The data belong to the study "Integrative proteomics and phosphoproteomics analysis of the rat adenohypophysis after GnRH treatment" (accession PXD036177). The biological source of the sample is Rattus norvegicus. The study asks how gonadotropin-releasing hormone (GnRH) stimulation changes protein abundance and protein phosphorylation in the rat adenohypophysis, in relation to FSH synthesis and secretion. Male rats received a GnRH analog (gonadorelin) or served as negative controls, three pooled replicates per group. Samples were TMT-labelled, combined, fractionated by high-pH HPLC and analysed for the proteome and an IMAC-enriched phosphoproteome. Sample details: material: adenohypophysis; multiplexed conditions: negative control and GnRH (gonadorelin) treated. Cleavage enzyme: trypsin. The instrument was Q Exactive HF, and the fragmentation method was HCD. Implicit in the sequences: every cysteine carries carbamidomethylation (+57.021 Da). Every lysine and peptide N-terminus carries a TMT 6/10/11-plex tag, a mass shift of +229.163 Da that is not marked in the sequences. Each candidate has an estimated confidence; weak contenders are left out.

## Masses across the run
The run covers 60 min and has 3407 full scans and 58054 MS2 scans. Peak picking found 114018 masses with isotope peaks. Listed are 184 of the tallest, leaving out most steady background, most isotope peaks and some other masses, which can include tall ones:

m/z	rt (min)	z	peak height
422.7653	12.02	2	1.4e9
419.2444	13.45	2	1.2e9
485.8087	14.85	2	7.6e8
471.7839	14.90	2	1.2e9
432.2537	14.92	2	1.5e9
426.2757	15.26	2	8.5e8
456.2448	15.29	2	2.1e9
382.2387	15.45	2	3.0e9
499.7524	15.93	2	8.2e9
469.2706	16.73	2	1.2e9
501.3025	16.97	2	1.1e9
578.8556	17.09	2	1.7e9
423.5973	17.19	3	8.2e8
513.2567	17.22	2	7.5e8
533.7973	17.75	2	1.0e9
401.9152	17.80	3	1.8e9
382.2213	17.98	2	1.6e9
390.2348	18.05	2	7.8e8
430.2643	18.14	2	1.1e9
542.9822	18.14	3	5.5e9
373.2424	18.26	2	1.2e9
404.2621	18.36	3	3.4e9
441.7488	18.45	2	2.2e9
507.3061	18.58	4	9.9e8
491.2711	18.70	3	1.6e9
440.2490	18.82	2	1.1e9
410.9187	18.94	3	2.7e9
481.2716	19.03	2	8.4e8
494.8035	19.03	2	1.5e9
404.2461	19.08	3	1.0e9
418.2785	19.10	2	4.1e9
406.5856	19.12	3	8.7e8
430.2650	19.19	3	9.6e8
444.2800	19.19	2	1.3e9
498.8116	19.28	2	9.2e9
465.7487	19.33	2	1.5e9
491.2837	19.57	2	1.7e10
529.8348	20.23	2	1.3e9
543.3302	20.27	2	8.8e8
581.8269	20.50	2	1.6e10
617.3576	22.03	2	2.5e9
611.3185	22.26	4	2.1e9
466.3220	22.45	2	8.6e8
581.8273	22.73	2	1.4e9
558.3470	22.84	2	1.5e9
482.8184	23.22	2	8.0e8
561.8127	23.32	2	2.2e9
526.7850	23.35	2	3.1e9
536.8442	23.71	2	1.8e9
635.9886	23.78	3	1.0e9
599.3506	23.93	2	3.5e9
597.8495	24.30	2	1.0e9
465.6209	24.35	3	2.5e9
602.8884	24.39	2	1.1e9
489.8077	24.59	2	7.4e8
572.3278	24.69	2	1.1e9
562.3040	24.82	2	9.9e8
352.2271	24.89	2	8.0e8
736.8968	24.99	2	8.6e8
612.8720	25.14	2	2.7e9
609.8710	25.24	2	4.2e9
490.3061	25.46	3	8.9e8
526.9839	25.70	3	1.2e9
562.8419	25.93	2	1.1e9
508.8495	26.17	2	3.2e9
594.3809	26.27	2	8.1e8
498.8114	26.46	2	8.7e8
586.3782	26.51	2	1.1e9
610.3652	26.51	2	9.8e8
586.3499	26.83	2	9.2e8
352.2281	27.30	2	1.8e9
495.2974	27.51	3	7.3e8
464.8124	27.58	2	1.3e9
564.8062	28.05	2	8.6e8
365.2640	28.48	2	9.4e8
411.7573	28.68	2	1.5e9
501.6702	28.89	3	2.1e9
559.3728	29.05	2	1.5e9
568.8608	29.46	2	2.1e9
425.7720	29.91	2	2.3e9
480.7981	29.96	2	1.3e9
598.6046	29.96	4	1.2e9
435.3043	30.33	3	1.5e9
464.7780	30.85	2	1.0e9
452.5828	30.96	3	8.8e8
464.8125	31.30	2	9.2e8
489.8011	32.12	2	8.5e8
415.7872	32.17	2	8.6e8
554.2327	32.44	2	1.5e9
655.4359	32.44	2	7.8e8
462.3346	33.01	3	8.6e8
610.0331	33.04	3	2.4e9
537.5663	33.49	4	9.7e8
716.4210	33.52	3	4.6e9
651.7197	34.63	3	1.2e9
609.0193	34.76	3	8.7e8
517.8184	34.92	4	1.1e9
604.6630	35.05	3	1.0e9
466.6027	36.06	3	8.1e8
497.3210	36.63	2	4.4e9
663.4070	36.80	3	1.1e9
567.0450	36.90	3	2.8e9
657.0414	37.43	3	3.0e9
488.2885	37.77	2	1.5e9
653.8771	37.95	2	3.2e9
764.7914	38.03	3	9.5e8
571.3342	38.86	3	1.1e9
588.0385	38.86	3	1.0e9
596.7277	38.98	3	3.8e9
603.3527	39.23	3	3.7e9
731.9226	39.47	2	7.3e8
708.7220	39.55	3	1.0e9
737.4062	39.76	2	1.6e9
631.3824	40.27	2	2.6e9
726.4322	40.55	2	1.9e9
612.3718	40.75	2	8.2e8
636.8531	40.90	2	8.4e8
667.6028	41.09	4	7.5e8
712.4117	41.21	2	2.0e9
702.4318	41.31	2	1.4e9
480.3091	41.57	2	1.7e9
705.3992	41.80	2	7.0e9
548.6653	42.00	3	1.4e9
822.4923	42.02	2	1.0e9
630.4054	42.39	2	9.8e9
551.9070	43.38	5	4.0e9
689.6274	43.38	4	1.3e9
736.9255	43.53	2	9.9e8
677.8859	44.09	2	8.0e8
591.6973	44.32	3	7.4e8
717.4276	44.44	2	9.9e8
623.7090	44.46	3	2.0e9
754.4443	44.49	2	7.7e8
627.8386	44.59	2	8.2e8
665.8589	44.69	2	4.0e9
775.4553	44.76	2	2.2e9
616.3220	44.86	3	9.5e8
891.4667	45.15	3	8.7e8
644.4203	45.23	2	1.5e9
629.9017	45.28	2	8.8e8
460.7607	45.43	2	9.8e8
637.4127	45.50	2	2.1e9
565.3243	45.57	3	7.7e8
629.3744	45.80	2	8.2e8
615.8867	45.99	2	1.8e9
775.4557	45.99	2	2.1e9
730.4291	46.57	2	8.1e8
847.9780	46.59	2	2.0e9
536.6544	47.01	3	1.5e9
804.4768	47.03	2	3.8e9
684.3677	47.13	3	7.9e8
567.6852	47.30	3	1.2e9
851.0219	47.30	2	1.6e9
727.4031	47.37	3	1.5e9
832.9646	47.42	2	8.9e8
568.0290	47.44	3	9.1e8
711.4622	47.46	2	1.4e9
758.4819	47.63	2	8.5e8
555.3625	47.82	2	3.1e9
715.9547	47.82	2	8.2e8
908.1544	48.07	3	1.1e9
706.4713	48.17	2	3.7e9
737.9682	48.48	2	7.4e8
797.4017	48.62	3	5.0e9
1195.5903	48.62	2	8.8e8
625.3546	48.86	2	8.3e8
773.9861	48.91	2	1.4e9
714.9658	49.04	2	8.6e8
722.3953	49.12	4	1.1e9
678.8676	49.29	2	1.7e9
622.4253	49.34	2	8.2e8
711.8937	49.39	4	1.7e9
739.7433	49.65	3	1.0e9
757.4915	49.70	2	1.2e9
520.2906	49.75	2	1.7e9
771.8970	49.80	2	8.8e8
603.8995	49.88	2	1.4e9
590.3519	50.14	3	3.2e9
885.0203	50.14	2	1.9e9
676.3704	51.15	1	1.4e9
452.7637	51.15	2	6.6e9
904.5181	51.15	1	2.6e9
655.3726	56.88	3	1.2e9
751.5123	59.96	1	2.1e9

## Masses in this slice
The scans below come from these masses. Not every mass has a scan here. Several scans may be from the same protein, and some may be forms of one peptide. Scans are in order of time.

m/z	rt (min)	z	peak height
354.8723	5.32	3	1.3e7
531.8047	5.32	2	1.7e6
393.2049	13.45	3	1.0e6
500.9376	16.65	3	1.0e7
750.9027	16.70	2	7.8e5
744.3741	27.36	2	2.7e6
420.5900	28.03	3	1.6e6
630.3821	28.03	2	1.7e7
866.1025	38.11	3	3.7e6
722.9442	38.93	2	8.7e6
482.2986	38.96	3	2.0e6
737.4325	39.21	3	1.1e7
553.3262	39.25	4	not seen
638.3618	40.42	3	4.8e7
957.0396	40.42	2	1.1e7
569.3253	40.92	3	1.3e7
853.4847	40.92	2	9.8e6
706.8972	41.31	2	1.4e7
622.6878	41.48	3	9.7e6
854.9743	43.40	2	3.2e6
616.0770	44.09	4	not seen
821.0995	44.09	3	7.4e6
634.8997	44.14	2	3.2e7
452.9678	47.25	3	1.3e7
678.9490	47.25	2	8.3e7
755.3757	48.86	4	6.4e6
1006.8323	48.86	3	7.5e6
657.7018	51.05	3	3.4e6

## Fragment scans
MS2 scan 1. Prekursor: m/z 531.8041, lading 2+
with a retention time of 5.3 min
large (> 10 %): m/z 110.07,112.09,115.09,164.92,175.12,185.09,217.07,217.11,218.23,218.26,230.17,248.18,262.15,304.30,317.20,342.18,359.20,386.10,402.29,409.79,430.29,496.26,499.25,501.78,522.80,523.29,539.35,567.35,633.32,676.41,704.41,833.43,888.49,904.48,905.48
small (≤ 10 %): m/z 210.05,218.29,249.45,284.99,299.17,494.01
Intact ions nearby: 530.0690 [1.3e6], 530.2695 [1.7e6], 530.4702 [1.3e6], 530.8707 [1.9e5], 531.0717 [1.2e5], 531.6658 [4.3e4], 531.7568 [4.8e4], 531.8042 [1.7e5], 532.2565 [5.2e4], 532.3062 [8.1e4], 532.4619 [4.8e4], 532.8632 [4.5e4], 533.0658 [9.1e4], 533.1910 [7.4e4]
Leading candidate: SLHHPSR, 99%
Protein: Cell cycle and apoptosis regulator 2 (Ccar2, F1LM55)
Peak labels: 175.12 = y1, 262.15 = y2, 359.20 = y3, 496.26 = y4, 633.32 = y5, 317.20 = b1, 430.29 = b2, 567.35 = b3, 888.49 = b6, 342.18 = y3-NH3, 402.29 = a2, 539.35 = a3, 522.80 = precursor-H2O++, 523.29 = precursor-NH3++, 185.09 = int(PS), 110.07 = immonium H, 112.09 = immonium R-NH3, 230.17 = tag ion

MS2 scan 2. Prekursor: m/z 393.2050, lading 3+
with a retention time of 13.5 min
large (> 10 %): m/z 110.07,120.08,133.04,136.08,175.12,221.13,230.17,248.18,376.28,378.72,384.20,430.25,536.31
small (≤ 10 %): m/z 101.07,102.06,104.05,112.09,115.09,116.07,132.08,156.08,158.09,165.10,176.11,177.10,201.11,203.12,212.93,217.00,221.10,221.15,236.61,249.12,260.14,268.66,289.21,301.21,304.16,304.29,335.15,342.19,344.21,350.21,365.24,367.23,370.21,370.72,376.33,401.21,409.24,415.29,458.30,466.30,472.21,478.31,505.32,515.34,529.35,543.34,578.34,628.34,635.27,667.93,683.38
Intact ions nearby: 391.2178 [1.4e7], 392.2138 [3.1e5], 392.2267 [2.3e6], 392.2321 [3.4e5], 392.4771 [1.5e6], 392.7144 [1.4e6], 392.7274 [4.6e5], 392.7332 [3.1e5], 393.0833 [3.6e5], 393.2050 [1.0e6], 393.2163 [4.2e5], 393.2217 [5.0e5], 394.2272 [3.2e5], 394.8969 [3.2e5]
Leading candidate: AEIYHCR, 98%
Protein: Large ribosomal subunit protein uL22m (Mrpl22, P0C2C0)
Peak labels: 175.12 = y1, 335.15 = y2, 472.21 = y3, 236.61 = y3++, 635.27 = y4, 301.21 = b1, 430.25 = b2, 543.34 = b3, 158.09 = y1-NH3, 515.34 = a3, 102.06 = immonium E, 110.07 = immonium H, 112.09 = immonium R-NH3, 133.04 = immonium C(cam), 136.08 = immonium Y, 230.17 = tag ion

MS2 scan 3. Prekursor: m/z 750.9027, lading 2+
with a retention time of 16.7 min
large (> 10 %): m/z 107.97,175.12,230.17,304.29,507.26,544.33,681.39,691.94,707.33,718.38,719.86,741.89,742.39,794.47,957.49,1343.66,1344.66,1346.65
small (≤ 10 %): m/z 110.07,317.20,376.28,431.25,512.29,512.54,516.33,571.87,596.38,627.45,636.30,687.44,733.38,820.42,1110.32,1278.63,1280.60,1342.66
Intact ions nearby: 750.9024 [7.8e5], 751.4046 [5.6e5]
Leading candidate: SNLHIAESTSGR, 99%
Protein: Large ribosomal subunit protein uL22m (Mrpl22, P0C2C0)
Peak labels: 175.12 = y1, 507.26 = y5, 636.30 = y6, 707.33 = y7, 820.42 = y8, 957.49 = y9, 317.20 = b1, 431.25 = b2, 544.33 = b3, 681.39 = b4, 794.47 = b5, 516.33 = a3, 741.89 = precursor-H2O++, 742.39 = precursor-NH3++, 110.07 = immonium H, 230.17 = tag ion

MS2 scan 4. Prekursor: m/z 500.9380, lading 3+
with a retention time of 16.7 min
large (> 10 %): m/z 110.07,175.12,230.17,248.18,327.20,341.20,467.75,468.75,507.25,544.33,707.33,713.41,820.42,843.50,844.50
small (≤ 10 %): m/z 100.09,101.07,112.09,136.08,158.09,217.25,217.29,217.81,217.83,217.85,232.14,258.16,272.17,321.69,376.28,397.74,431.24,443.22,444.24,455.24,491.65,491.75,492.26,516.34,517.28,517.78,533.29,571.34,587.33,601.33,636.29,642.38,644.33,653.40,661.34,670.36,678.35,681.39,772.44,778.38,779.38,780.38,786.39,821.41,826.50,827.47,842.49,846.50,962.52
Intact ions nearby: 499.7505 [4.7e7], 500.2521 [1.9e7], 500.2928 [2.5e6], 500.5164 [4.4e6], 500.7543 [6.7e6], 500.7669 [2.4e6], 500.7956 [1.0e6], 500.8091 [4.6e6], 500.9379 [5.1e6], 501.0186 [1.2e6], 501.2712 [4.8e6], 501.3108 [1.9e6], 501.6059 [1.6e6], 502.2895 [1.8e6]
Same neutral mass as scan 3, in a different charge state and at about the same time. The peaks in common include scan 3's b2, b3, b4, y1, y5, y6, y7 and y8.
Leading candidate: SNLHIAESTSGR, 99%
Protein: Large ribosomal subunit protein uL22m (Mrpl22, P0C2C0)
Peak labels: 175.12 = y1, 232.14 = y2, 507.25 = y5, 636.29 = y6, 707.33 = y7, 820.42 = y8, 431.24 = b2, 544.33 = b3, 681.39 = b4, 341.20 = b4++, 397.74 = b5++, 158.09 = y1-NH3, 516.34 = a3, 110.07 = immonium H, 112.09 = immonium R-NH3, 230.17 = tag ion

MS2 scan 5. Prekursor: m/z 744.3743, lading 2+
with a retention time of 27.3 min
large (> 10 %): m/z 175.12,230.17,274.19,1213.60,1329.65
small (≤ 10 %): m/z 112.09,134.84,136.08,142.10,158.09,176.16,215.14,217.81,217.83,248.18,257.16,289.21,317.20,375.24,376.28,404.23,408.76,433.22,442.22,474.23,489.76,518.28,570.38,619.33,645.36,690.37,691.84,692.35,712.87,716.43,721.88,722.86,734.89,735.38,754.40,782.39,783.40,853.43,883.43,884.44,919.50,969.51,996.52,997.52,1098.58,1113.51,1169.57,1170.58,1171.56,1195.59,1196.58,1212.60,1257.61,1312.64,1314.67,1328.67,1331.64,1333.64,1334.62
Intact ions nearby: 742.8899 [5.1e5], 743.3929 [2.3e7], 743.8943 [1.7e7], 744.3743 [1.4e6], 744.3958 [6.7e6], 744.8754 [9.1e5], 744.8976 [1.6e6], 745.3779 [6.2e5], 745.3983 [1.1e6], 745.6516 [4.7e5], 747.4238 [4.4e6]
Leading candidate: SSNTAYMELSR, 99%
Protein: Ig-like domain-containing protein (A0ABK0LPY2)
Peak labels: 175.12 = y1, 375.24 = y3, 317.20 = b1, 404.23 = b2, 518.28 = b3, 619.33 = b4, 690.37 = b5, 853.43 = b6, 1113.51 = b8, 158.09 = y1-NH3, 289.21 = a1, 112.09 = immonium R-NH3, 136.08 = immonium Y, 230.17 = tag ion

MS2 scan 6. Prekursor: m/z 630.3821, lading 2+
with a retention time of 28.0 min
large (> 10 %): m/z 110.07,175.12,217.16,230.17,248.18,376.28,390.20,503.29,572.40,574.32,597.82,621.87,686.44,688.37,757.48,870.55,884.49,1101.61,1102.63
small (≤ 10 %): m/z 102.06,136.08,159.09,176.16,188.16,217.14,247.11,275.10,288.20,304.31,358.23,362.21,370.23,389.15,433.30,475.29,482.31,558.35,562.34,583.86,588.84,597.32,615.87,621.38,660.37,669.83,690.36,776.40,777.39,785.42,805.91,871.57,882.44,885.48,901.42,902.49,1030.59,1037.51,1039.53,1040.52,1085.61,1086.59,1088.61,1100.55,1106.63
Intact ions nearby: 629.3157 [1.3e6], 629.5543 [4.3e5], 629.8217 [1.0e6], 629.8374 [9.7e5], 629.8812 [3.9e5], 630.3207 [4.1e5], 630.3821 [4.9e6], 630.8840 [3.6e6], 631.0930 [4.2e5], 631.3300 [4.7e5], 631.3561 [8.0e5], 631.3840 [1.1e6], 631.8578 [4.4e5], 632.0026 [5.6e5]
Leading candidate: CIANPVK, 99%
Protein: Isoaspartyl peptidase/L-asparaginase (Asrgl1, Q8VI04)
Peak labels: 376.28 = y1, 572.40 = y3, 686.44 = y4, 757.48 = y5, 870.55 = y6, 390.20 = b1, 503.29 = b2, 574.32 = b3, 688.37 = b4, 785.42 = b5, 884.49 = b6, 362.21 = a1, 475.29 = a2, 660.37 = a4, 621.38 = precursor-H2O++, 621.87 = precursor-NH3++, 230.17 = tag ion

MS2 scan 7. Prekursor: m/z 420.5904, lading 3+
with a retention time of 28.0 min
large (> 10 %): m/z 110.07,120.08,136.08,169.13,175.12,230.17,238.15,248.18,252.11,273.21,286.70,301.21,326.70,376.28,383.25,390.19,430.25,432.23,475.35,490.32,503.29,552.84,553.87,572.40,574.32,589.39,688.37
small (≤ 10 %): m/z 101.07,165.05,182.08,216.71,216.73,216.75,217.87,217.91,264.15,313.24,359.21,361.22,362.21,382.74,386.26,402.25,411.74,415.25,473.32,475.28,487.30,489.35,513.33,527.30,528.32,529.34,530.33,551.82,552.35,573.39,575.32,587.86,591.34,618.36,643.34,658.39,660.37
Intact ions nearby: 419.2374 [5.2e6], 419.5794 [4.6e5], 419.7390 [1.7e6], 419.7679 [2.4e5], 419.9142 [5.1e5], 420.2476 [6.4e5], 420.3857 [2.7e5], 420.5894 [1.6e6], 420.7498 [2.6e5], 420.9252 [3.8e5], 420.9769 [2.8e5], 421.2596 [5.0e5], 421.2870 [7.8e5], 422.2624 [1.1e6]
Same neutral mass as scan 6, at another charge and at about the same time. Shared peaks include scan 6's b2, b3, b4, y1 and y3.
Leading candidate: CIANPVK, 99%
Protein: Isoaspartyl peptidase/L-asparaginase (Asrgl1, Q8VI04)
Peak labels: 376.28 = y1, 475.35 = y2, 572.40 = y3, 286.70 = y3++, 503.29 = b2, 574.32 = b3, 688.37 = b4, 362.21 = a1, 660.37 = a4, 230.17 = tag ion

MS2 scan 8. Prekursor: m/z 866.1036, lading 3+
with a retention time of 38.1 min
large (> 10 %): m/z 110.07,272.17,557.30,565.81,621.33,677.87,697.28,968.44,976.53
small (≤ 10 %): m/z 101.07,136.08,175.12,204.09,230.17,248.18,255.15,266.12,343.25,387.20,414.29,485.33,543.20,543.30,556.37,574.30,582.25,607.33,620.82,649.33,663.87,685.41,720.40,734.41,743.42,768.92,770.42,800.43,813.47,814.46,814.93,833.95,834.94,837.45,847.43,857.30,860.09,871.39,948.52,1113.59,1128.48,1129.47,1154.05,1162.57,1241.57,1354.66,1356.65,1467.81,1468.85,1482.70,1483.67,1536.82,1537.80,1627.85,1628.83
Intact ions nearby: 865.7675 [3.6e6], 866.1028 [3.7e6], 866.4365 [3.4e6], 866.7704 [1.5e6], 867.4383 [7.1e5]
Leading candidate: LAAAEQYHQILCPGPSQDDPR at M+1, 99%
Protein: Protein-lysine N-trimethyltransferase SMYD5 (Smyd5, D3ZII8)
Peak labels: 175.12 = y1, 272.17 = y2, 387.20 = y3, 871.39 = y8, 968.44 = y9, 1128.48 = y10, 1241.57 = y11, 1354.66 = y12, 1482.70 = y13, 343.25 = b1, 414.29 = b2, 485.33 = b3, 556.37 = b4, 685.41 = b5, 813.47 = b6, 976.53 = b7, 1113.59 = b8, 557.30 = b8++, 621.33 = b9++, 677.87 = b10++, 1467.81 = b11, 734.41 = b11++, 1627.85 = b12, 1162.57 = b19++, 255.15 = y2-NH3, 1154.05 = b19-NH3++, 860.09 = precursor-NH3+++, 266.12 = int(HQ), 543.20 = int(PSQDD), 101.07 = immonium Q, 110.07 = immonium H, 136.08 = immonium Y, 230.17 = tag ion

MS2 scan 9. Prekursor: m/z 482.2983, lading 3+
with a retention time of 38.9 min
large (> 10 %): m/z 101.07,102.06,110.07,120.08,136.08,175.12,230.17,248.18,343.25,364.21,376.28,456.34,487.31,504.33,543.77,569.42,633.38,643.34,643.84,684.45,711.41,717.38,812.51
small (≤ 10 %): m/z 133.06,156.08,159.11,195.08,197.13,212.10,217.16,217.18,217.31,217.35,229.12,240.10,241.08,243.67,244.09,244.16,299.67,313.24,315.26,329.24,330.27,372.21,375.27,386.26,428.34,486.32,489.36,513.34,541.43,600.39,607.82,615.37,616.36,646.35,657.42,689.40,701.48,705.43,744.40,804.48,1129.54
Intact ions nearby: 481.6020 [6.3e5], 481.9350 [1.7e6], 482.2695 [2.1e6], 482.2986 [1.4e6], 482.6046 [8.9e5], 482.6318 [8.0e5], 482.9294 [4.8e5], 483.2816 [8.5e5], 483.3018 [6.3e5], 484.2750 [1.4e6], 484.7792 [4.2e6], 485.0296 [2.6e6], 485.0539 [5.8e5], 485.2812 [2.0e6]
Leading candidate: LLLDQEQK, 99%
Protein: DnaJ homolog subfamily C member 8 (Dnajc8, Q642C0)
Peak labels: 376.28 = y1, 504.33 = y2, 633.38 = y3, 343.25 = b1, 456.34 = b2, 569.42 = b3, 684.45 = b4, 812.51 = b5, 486.32 = y2-H2O, 487.31 = y2-NH3, 244.16 = y2-NH3++, 615.37 = y3-H2O, 744.40 = y4-NH3, 372.21 = y4-H2O++, 315.26 = a1, 428.34 = a2, 541.43 = a3, 229.12 = int(LD), 244.09 = int(DQ), 101.07 = immonium Q, 102.06 = immonium E, 230.17 = tag ion

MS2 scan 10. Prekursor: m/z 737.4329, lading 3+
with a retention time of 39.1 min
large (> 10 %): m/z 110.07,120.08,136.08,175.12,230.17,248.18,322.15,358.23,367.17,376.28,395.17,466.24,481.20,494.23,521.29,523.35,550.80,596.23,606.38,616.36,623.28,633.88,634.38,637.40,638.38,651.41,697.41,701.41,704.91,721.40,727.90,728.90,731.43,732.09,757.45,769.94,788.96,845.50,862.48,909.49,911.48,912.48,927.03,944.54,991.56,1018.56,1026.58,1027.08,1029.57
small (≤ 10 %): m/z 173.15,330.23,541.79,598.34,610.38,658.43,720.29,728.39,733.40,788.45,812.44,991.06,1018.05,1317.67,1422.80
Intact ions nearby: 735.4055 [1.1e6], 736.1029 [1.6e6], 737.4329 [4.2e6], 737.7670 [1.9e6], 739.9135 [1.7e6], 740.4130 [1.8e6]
Leading candidate: QYLPNVKPDSSFK, 99%
Protein: ER membrane protein complex subunit 1 (Emc1, A0A8I5ZYA8)
Peak labels: 376.28 = y1, 523.35 = y2, 610.38 = y3, 697.41 = y4, 812.44 = y5, 909.49 = y6, 633.88 = y7++, 788.96 = y10++, 845.50 = y11++, 927.03 = y12++, 358.23 = b1, 521.29 = b2, 634.38 = b3, 731.43 = b4, 944.54 = b6, 651.41 = b7++, 757.45 = b9++, 616.36 = b3-H2O, 330.23 = a1, 606.38 = a3, 120.08 = immonium F, 136.08 = immonium Y, 230.17 = tag ion

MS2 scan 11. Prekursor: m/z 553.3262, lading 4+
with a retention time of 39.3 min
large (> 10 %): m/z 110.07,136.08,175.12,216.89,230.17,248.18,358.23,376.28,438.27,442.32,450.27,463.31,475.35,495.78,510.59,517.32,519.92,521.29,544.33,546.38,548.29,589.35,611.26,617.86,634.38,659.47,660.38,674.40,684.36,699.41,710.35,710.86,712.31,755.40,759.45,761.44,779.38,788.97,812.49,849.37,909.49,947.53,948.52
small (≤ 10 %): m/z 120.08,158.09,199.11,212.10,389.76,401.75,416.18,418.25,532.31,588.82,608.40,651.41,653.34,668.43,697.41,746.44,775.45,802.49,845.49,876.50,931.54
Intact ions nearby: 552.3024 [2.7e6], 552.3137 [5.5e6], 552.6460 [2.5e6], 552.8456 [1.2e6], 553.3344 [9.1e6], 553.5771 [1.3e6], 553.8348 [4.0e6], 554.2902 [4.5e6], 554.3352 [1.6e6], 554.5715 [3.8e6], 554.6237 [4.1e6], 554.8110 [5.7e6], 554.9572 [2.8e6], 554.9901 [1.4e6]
Same neutral mass as scan 10, in a different charge state and at about the same time. Recurring here: that scan's b1, b2, b3, b7++, y1, y4, y6 and y10++.
Leading candidate: QYLPNVKPDSSFK, 99%
Protein: ER membrane protein complex subunit 1 (Emc1, A0A8I5ZYA8)
Peak labels: 376.28 = y1, 697.41 = y4, 909.49 = y6, 788.97 = y10++, 358.23 = b1, 521.29 = b2, 634.38 = b3, 845.49 = b5, 651.41 = b7++, 674.40 = y8-H2O++, 120.08 = immonium F, 136.08 = immonium Y, 230.17 = tag ion
Likely also present: TSVPFLGR (2+, m/z 553.33): 175.12 = y1, 418.25 = b2, 517.32 = b3, 589.35 = y5, 761.44 = b5, 775.45 = y7

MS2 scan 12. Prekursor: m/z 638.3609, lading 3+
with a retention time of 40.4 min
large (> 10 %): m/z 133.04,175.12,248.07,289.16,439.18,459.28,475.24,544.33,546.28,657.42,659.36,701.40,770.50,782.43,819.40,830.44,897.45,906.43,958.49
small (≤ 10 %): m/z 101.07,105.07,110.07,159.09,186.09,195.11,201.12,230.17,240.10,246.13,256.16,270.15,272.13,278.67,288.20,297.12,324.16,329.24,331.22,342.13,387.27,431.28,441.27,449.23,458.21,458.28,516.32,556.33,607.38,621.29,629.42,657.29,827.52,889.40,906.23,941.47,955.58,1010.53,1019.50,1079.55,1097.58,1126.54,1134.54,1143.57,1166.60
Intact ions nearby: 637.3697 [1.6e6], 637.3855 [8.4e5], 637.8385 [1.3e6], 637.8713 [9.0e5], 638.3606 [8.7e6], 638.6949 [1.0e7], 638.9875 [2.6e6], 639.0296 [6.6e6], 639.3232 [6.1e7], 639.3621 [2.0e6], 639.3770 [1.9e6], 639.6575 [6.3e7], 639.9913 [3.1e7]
Leading candidate: VSGALLGQQEGQEVLR, 99%
Protein: SKI3 subunit of superkiller complex (Skic3, D3ZL50)
Peak labels: 175.12 = y1, 288.20 = y2, 387.27 = y3, 516.32 = y4, 701.40 = y6, 830.44 = y7, 958.49 = y8, 1143.57 = y10, 329.24 = b1, 544.33 = b4, 657.42 = b5, 770.50 = b6, 827.52 = b7, 955.58 = b8, 941.47 = y8-NH3, 1126.54 = y10-NH3, 629.42 = a5, 101.07 = immonium Q, 230.17 = tag ion
Likely also present: TQPPEDISCIAWNR (3+, m/z 639.32): 289.16 = y2, 459.28 = b2, 475.24 = y3, 546.28 = y4, 556.33 = b3, 659.36 = y5, 782.43 = b5, 819.40 = y6, 897.45 = b6, 906.43 = y7, 1019.50 = y8, 1097.58 = b8, 1134.54 = y9

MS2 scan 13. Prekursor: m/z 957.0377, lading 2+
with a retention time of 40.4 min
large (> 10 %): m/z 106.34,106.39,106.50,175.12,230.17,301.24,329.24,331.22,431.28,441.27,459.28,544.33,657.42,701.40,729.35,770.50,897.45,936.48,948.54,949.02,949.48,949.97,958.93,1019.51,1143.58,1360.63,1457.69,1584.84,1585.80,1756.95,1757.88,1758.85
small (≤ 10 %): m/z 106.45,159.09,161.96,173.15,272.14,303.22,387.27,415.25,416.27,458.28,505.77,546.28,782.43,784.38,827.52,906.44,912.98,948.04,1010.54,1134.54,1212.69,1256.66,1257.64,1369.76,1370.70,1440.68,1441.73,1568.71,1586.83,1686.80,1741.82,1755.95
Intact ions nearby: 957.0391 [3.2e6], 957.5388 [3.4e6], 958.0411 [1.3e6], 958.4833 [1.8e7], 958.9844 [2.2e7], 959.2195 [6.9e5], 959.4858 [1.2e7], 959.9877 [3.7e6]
Same neutral mass as scan 12, in a different charge state and at about the same time. Shared peaks include scan 12's b4, b5, b6, b7, y1, y3, y6 and y10.
Leading candidate: VSGALLGQQEGQEVLR, 99%
Protein: SKI3 subunit of superkiller complex (Skic3, D3ZL50)
Peak labels: 175.12 = y1, 387.27 = y3, 701.40 = y6, 1143.58 = y10, 1256.66 = y11, 1369.76 = y12, 1584.84 = y15, 329.24 = b1, 416.27 = b2, 544.33 = b4, 657.42 = b5, 770.50 = b6, 827.52 = b7, 1212.69 = b10, 301.24 = a1, 948.04 = precursor-H2O++, 948.54 = precursor-NH3++, 230.17 = tag ion

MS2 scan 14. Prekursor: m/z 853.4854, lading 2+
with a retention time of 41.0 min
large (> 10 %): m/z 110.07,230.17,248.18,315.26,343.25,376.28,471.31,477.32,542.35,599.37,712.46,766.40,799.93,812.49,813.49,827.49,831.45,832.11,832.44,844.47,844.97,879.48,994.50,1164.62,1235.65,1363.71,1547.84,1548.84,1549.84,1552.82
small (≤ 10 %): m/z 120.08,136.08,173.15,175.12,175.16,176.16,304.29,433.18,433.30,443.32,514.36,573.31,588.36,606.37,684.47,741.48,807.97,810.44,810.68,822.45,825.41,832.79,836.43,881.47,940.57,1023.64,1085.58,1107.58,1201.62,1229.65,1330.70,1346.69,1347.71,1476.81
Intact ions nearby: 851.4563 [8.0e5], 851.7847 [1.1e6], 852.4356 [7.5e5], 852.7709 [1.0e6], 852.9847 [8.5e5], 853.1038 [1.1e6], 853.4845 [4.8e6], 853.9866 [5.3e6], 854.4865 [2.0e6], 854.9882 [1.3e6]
Leading candidate: LQAGIDLCETK, 99%
Protein: Isoaspartyl peptidase/L-asparaginase (Asrgl1, Q8VI04)
Peak labels: 376.28 = y1, 477.32 = y2, 606.37 = y3, 766.40 = y4, 879.48 = y5, 994.50 = y6, 1107.58 = y7, 1164.62 = y8, 1235.65 = y9, 1363.71 = y10, 343.25 = b1, 471.31 = b2, 542.35 = b3, 599.37 = b4, 712.46 = b5, 827.49 = b6, 940.57 = b7, 1229.65 = b9, 1330.70 = b10, 588.36 = y3-H2O, 1346.69 = y10-NH3, 315.26 = a1, 443.32 = a2, 514.36 = a3, 844.47 = precursor-H2O++, 844.97 = precursor-NH3++, 230.17 = tag ion

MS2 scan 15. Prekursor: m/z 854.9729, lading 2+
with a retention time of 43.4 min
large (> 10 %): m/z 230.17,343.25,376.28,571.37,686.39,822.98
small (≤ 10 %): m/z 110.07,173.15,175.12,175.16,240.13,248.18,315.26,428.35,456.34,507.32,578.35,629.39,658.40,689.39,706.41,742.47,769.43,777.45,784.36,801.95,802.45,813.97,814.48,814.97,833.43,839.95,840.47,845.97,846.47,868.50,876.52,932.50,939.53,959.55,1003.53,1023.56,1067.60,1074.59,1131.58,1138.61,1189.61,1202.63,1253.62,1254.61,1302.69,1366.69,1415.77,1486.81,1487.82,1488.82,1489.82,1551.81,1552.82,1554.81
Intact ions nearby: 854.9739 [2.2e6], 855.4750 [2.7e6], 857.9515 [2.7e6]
Leading candidate: LIDDM[Oxidation]VAQAMK, 99%
Protein: Isocitrate dehydrogenase [NADP] cytoplasmic (Idh1, P41562)
Peak labels: 376.28 = y1, 507.32 = y2, 578.35 = y3, 706.41 = y4, 777.45 = y5, 876.52 = y6, 1023.56 = y7, 1253.62 = y9, 1366.69 = y10, 343.25 = b1, 456.34 = b2, 571.37 = b3, 686.39 = b4, 833.43 = b5, 932.50 = b6, 1003.53 = b7, 1202.63 = b9, 689.39 = y4-NH3, 959.55 = y7-CH4SO, 1074.59 = y8-CH4SO, 1189.61 = y9-CH4SO, 1302.69 = y10-CH4SO, 769.43 = b5-CH4SO, 868.50 = b6-CH4SO, 939.53 = b7-CH4SO, 1067.60 = b8-CH4SO, 315.26 = a1, 428.35 = a2, 658.40 = a4, 822.98 = precursor-CH4SO++, 845.97 = precursor-H2O++, 846.47 = precursor-NH3++, 230.17 = tag ion

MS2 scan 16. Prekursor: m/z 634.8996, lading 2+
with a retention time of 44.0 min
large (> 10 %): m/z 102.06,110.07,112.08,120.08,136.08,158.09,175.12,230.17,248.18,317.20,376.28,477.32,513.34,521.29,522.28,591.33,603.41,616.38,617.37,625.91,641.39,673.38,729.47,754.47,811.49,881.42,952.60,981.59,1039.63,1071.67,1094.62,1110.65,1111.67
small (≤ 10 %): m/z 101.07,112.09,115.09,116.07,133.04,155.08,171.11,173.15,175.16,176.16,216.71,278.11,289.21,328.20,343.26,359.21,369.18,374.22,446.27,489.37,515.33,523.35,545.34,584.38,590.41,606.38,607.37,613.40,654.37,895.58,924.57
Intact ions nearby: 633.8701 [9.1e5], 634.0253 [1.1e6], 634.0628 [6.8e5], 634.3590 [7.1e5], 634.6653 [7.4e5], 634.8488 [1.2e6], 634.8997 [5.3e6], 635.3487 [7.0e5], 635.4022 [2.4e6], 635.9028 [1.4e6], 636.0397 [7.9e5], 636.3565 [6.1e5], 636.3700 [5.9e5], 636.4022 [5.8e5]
Leading candidate: SGPGLIGLGIR, 99%
Protein: SKI3 subunit of superkiller complex (Skic3, D3ZL50)
Peak labels: 175.12 = y1, 515.33 = y5, 895.58 = y9, 952.60 = y10, 317.20 = b1, 374.22 = b2, 641.39 = b5, 754.47 = b6, 811.49 = b7, 924.57 = b8, 981.59 = b9, 158.09 = y1-NH3, 328.20 = y3-NH3, 289.21 = a1, 112.09 = immonium R-NH3, 230.17 = tag ion

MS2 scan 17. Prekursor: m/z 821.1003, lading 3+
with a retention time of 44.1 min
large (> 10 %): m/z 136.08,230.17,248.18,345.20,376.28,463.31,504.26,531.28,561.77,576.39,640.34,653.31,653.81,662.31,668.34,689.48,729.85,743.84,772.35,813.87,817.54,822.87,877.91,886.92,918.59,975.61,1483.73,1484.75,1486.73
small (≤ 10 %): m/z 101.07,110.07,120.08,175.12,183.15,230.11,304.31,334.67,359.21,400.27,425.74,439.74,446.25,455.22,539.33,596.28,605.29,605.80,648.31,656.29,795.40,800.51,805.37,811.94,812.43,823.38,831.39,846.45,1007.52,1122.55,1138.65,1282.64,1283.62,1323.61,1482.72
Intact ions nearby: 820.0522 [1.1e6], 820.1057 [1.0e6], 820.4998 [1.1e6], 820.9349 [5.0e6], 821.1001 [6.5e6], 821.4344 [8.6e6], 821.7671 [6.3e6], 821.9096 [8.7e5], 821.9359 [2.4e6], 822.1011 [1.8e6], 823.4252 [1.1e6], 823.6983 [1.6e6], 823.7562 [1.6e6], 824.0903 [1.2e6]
Leading candidate: DWHPLEDSNYGTQIISK, 99%
Protein: Tuftelin-interacting protein 11 (Tfip11, Q5U2Y6)
Peak labels: 376.28 = y1, 463.31 = y2, 576.39 = y3, 689.48 = y4, 817.54 = y5, 918.59 = y6, 975.61 = y7, 345.20 = b1, 531.28 = b2, 668.34 = b3, 334.67 = b3++, 439.74 = b5++, 1007.52 = b6, 504.26 = b6++, 1122.55 = b7, 561.77 = b7++, 605.29 = b8++, 1323.61 = b9, 662.31 = b9++, 743.84 = b10++, 772.35 = b11++, 822.87 = b12++, 886.92 = b13++, 800.51 = y5-NH3, 400.27 = y5-H2O++, 596.28 = b8-H2O++, 653.31 = b9-H2O++, 653.81 = b9-NH3++, 813.87 = b12-H2O++, 877.91 = b13-H2O++, 640.34 = a3, 230.11 = int(TQ), 455.22 = int(PLED), 656.29 = int(PLEDSN), 101.07 = immonium Q, 110.07 = immonium H, 136.08 = immonium Y, 230.17 = tag ion, 605.80 = b8++ iso1

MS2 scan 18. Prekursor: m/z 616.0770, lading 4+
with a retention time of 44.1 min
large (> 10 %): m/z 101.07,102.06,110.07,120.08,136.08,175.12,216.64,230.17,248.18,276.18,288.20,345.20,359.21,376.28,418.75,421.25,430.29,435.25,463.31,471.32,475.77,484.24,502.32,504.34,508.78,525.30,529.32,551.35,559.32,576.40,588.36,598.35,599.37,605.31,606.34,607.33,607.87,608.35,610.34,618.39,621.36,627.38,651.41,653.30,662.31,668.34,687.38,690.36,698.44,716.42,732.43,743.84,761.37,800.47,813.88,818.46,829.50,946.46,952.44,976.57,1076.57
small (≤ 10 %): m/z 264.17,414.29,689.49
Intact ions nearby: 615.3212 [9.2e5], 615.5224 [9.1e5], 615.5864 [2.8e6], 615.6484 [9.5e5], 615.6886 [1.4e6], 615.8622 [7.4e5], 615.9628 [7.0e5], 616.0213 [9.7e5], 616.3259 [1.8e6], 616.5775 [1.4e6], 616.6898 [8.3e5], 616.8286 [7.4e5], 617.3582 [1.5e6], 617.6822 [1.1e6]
The same neutral mass as scan 17, at another charge and at about the same time. Recurring here: scan 17's b1, b3, b9++, b10++, y1, y2 and y3.
Leading candidate: DWHPLEDSNYGTQIISK, 90%
Protein: Tuftelin-interacting protein 11 (Tfip11, Q5U2Y6)
Peak labels: 376.28 = y1, 463.31 = y2, 576.40 = y3, 345.20 = b1, 668.34 = b3, 662.31 = b9++, 743.84 = b10++, 653.30 = b9-H2O++, 813.88 = b12-H2O++, 101.07 = immonium Q, 102.06 = immonium E, 110.07 = immonium H, 136.08 = immonium Y, 230.17 = tag ion

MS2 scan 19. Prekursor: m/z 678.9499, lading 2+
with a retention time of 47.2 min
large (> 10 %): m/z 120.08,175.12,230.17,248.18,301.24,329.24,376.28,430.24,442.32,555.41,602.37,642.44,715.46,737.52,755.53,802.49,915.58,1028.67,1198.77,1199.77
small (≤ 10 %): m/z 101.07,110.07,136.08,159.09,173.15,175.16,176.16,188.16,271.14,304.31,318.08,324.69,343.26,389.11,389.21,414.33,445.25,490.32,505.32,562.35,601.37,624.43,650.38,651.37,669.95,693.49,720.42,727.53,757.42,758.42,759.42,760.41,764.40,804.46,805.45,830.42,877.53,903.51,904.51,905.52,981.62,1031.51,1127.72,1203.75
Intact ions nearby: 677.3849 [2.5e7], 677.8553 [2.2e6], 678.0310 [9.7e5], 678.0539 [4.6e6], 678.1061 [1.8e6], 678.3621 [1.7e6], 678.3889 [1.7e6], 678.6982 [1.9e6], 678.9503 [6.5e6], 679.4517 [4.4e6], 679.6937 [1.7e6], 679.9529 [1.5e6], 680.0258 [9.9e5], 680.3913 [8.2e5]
Leading candidate: VLLSLPEK, 99%
Protein: Cell cycle and apoptosis regulator 2 (Ccar2, F1LM55)
Peak labels: 376.28 = y1, 505.32 = y2, 602.37 = y3, 715.46 = y4, 802.49 = y5, 915.58 = y6, 1028.67 = y7, 329.24 = b1, 442.32 = b2, 555.41 = b3, 642.44 = b4, 755.53 = b5, 981.62 = b7, 624.43 = b4-H2O, 737.52 = b5-H2O, 301.24 = a1, 414.33 = a2, 727.53 = a5, 669.95 = precursor-H2O++, 230.17 = tag ion

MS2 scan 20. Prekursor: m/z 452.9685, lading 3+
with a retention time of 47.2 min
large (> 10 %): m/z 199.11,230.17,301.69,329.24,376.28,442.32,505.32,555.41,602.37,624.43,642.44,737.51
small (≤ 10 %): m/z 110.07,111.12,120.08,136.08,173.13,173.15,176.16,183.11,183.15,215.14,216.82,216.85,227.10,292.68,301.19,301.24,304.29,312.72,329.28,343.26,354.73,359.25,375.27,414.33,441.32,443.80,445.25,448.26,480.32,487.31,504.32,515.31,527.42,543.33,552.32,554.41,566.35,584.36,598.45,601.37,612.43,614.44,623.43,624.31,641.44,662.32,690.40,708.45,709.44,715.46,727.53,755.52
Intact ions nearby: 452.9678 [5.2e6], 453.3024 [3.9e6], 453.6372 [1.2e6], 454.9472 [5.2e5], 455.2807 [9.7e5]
The same neutral mass as scan 19, in a different charge state and at about the same time. Recurring here: that scan's b2, b3, b4, b5, y1, y2, y3 and y4.
Leading candidate: VLLSLPEK, 99%
Protein: Cell cycle and apoptosis regulator 2 (Ccar2, F1LM55)
Peak labels: 376.28 = y1, 505.32 = y2, 602.37 = y3, 301.69 = y3++, 715.46 = y4, 329.24 = b1, 442.32 = b2, 555.41 = b3, 642.44 = b4, 755.52 = b5, 359.25 = y1-NH3, 487.31 = y2-H2O, 584.36 = y3-H2O, 292.68 = y3-H2O++, 624.43 = b4-H2O, 737.51 = b5-H2O, 301.24 = a1, 414.33 = a2, 527.42 = a3, 614.44 = a4, 727.53 = a5, 199.11 = int(PE-CO), 227.10 = int(PE), 230.17 = tag ion

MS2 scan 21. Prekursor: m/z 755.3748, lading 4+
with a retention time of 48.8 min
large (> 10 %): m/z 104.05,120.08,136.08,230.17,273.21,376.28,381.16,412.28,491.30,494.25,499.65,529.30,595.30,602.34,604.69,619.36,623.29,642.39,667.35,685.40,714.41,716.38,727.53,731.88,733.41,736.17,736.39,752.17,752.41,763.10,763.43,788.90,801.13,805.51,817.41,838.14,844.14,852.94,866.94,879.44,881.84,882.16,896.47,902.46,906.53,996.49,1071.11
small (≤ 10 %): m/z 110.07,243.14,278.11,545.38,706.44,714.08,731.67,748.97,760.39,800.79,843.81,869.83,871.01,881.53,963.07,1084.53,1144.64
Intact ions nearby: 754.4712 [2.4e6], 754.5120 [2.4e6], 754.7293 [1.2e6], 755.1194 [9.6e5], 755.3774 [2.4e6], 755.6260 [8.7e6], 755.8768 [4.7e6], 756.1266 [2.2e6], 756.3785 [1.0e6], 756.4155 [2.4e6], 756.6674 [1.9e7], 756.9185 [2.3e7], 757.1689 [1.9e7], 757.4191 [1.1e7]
Leading candidate: VTYLVHDFEEGGGVAMGMYNQDK, 99%
Protein: Isocitrate dehydrogenase [NADP] cytoplasmic (Idh1, P41562)
Peak labels: 376.28 = y1, 491.30 = y2, 619.36 = y3, 733.41 = y4, 896.47 = y5, 1084.53 = y7, 706.44 = b4, 805.51 = b5, 529.30 = b7++, 667.35 = b9++, 731.88 = b10++, 760.39 = b11++, 788.90 = b12++, 817.41 = b13++, 866.94 = b14++, 902.46 = b15++, 996.49 = b17++, 602.34 = y3-NH3, 716.38 = y4-NH3, 879.44 = y5-NH3, 412.28 = b2-H2O, 278.11 = int(YN), 104.05 = immonium M, 110.07 = immonium H, 120.08 = immonium F, 136.08 = immonium Y, 230.17 = tag ion

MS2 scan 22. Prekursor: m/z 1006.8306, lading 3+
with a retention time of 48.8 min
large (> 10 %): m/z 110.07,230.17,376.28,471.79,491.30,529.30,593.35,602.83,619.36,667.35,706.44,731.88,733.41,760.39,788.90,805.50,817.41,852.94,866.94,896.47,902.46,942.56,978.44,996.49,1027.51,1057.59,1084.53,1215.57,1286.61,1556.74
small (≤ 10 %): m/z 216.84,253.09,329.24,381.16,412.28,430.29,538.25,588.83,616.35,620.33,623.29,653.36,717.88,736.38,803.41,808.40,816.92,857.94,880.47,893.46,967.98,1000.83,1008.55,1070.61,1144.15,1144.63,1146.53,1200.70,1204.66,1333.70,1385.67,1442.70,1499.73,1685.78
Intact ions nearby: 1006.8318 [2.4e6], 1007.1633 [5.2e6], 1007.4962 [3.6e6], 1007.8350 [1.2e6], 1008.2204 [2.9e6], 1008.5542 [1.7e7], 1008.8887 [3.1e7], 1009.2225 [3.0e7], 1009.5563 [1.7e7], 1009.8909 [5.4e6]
The same neutral mass as scan 21, at another charge and at about the same time. The peaks in common include that scan's b15++, b17++, y1, y2, y3, y4, y5 and y7.
Leading candidate: VTYLVHDFEEGGGVAMGMYNQDK, 99%
Protein: Isocitrate dehydrogenase [NADP] cytoplasmic (Idh1, P41562)
Peak labels: 376.28 = y1, 491.30 = y2, 619.36 = y3, 733.41 = y4, 896.47 = y5, 1027.51 = y6, 1084.53 = y7, 1215.57 = y8, 1286.61 = y9, 1385.67 = y10, 1442.70 = y11, 1499.73 = y12, 1556.74 = y13, 1685.78 = y14, 329.24 = b1, 430.29 = b2, 593.35 = b3, 706.44 = b4, 805.50 = b5, 942.56 = b6, 471.79 = b6++, 1057.59 = b7, 529.30 = b7++, 1204.66 = b8, 602.83 = b8++, 1333.70 = b9, 667.35 = b9++, 731.88 = b10++, 760.39 = b11++, 788.90 = b12++, 817.41 = b13++, 866.94 = b14++, 902.46 = b15++, 967.98 = b16++, 996.49 = b17++, 412.28 = b2-H2O, 808.40 = b13-H2O++, 857.94 = b14-H2O++, 893.46 = b15-H2O++, 1000.83 = precursor-H2O+++, 253.09 = int(HD), 110.07 = immonium H, 230.17 = tag ion

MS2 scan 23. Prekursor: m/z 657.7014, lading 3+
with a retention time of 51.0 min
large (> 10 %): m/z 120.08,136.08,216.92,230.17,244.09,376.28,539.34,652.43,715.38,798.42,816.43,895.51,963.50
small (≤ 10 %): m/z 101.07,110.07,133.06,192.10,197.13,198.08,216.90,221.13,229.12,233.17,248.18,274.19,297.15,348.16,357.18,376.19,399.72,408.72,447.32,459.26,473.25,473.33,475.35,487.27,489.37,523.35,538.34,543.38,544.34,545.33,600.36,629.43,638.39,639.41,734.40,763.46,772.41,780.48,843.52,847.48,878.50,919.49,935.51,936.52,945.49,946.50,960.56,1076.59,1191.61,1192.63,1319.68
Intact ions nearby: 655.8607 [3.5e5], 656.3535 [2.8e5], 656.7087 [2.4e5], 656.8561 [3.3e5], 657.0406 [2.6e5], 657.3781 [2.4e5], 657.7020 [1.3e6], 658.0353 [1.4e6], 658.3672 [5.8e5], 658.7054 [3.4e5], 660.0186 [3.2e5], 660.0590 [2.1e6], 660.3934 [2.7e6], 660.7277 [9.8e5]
Leading candidate: EQLDTFIDQLYK, 99%
Protein: Protein-lysine N-trimethyltransferase SMYD5 (Smyd5, D3ZII8)
Peak labels: 376.28 = y1, 539.34 = y2, 652.43 = y3, 780.48 = y4, 895.51 = y5, 487.27 = b2, 600.36 = b3, 715.38 = b4, 816.43 = b5, 963.50 = b6, 1076.59 = b7, 1191.61 = b8, 1319.68 = b9, 763.46 = y4-NH3, 878.50 = y5-NH3, 734.40 = y10-NH3++, 798.42 = b5-H2O, 945.49 = b6-H2O, 935.51 = a6, 229.12 = int(LD), 244.09 = int(DQ), 357.18 = int(QLD), 376.19 = int(FID), 101.07 = immonium Q, 120.08 = immonium F, 136.08 = immonium Y, 230.17 = tag ion

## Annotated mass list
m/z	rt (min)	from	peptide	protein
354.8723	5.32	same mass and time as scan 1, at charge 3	SLHHPSR	Ccar2
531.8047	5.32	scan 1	SLHHPSR	Ccar2
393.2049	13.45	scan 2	AEIYHCR	Mrpl22
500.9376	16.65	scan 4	SNLHIAESTSGR	Mrpl22
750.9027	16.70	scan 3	SNLHIAESTSGR	Mrpl22
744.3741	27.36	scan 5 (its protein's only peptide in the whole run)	SSNTAYMELSR	Ig-like domain-containing protein (A0ABK0LPY2) (rests on one peptide)
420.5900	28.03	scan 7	CIANPVK	Asrgl1
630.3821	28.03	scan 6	CIANPVK	Asrgl1
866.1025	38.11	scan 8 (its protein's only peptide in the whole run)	LAAAEQYHQILCPGPSQDDPR at M+1	Smyd5 (rests on one peptide)
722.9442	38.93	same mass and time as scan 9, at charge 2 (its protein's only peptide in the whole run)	LLLDQEQK	Dnajc8 (rests on one peptide)
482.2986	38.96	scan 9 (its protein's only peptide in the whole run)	LLLDQEQK	Dnajc8 (rests on one peptide)
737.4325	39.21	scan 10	QYLPNVKPDSSFK	Emc1
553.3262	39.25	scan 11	QYLPNVKPDSSFK	Emc1
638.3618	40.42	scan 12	VSGALLGQQEGQEVLR	Skic3
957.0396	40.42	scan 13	VSGALLGQQEGQEVLR	Skic3
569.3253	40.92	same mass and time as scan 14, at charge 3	LQAGIDLCETK	Asrgl1
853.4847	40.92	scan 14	LQAGIDLCETK	Asrgl1
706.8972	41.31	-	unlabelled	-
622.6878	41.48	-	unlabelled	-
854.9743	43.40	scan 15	LIDDM[Oxidation]VAQAMK	Idh1
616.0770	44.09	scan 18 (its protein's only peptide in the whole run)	DWHPLEDSNYGTQIISK	Tfip11 (rests on one peptide)
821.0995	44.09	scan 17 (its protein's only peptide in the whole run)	DWHPLEDSNYGTQIISK	Tfip11 (rests on one peptide)
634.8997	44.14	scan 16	SGPGLIGLGIR	Skic3
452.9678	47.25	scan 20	VLLSLPEK	Ccar2
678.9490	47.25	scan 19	VLLSLPEK	Ccar2
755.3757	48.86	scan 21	VTYLVHDFEEGGGVAMGMYNQDK	Idh1
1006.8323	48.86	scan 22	VTYLVHDFEEGGGVAMGMYNQDK	Idh1
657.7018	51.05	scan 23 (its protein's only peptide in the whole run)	EQLDTFIDQLYK	Smyd5 (rests on one peptide)

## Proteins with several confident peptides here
- Scans 1, 19 and 20: 2 peptides of Cell cycle and apoptosis regulator 2 (Ccar2, F1LM55). These scans cover residues 274-280 and 558-565 of its 922 residues.
- Scans 2, 3 and 4: 2 peptides of Large ribosomal subunit protein uL22m (Mrpl22, P0C2C0). These scans cover residues 65-71 and 132-143 of its 206 residues.
- Scans 6, 7 and 14: 2 peptides of Isoaspartyl peptidase/L-asparaginase (Asrgl1, Q8VI04). These scans cover residues 120-126 and 316-326 of its 333 residues.
- Scans 8 and 23: 2 peptides of Protein-lysine N-trimethyltransferase SMYD5 (Smyd5, D3ZII8). These scans cover residues 125-145 and 279-290 of its 417 residues.
- Scans 12, 13 and 16: 2 peptides of SKI3 subunit of superkiller complex (Skic3, D3ZL50). These scans cover residues 271-281 and 739-754 of its 1563 residues.
- Scans 15, 21 and 22: 2 peptides of Isocitrate dehydrogenase [NADP] cytoplasmic (Idh1, P41562). These scans cover residues 165-187 and 250-260 of its 414 residues.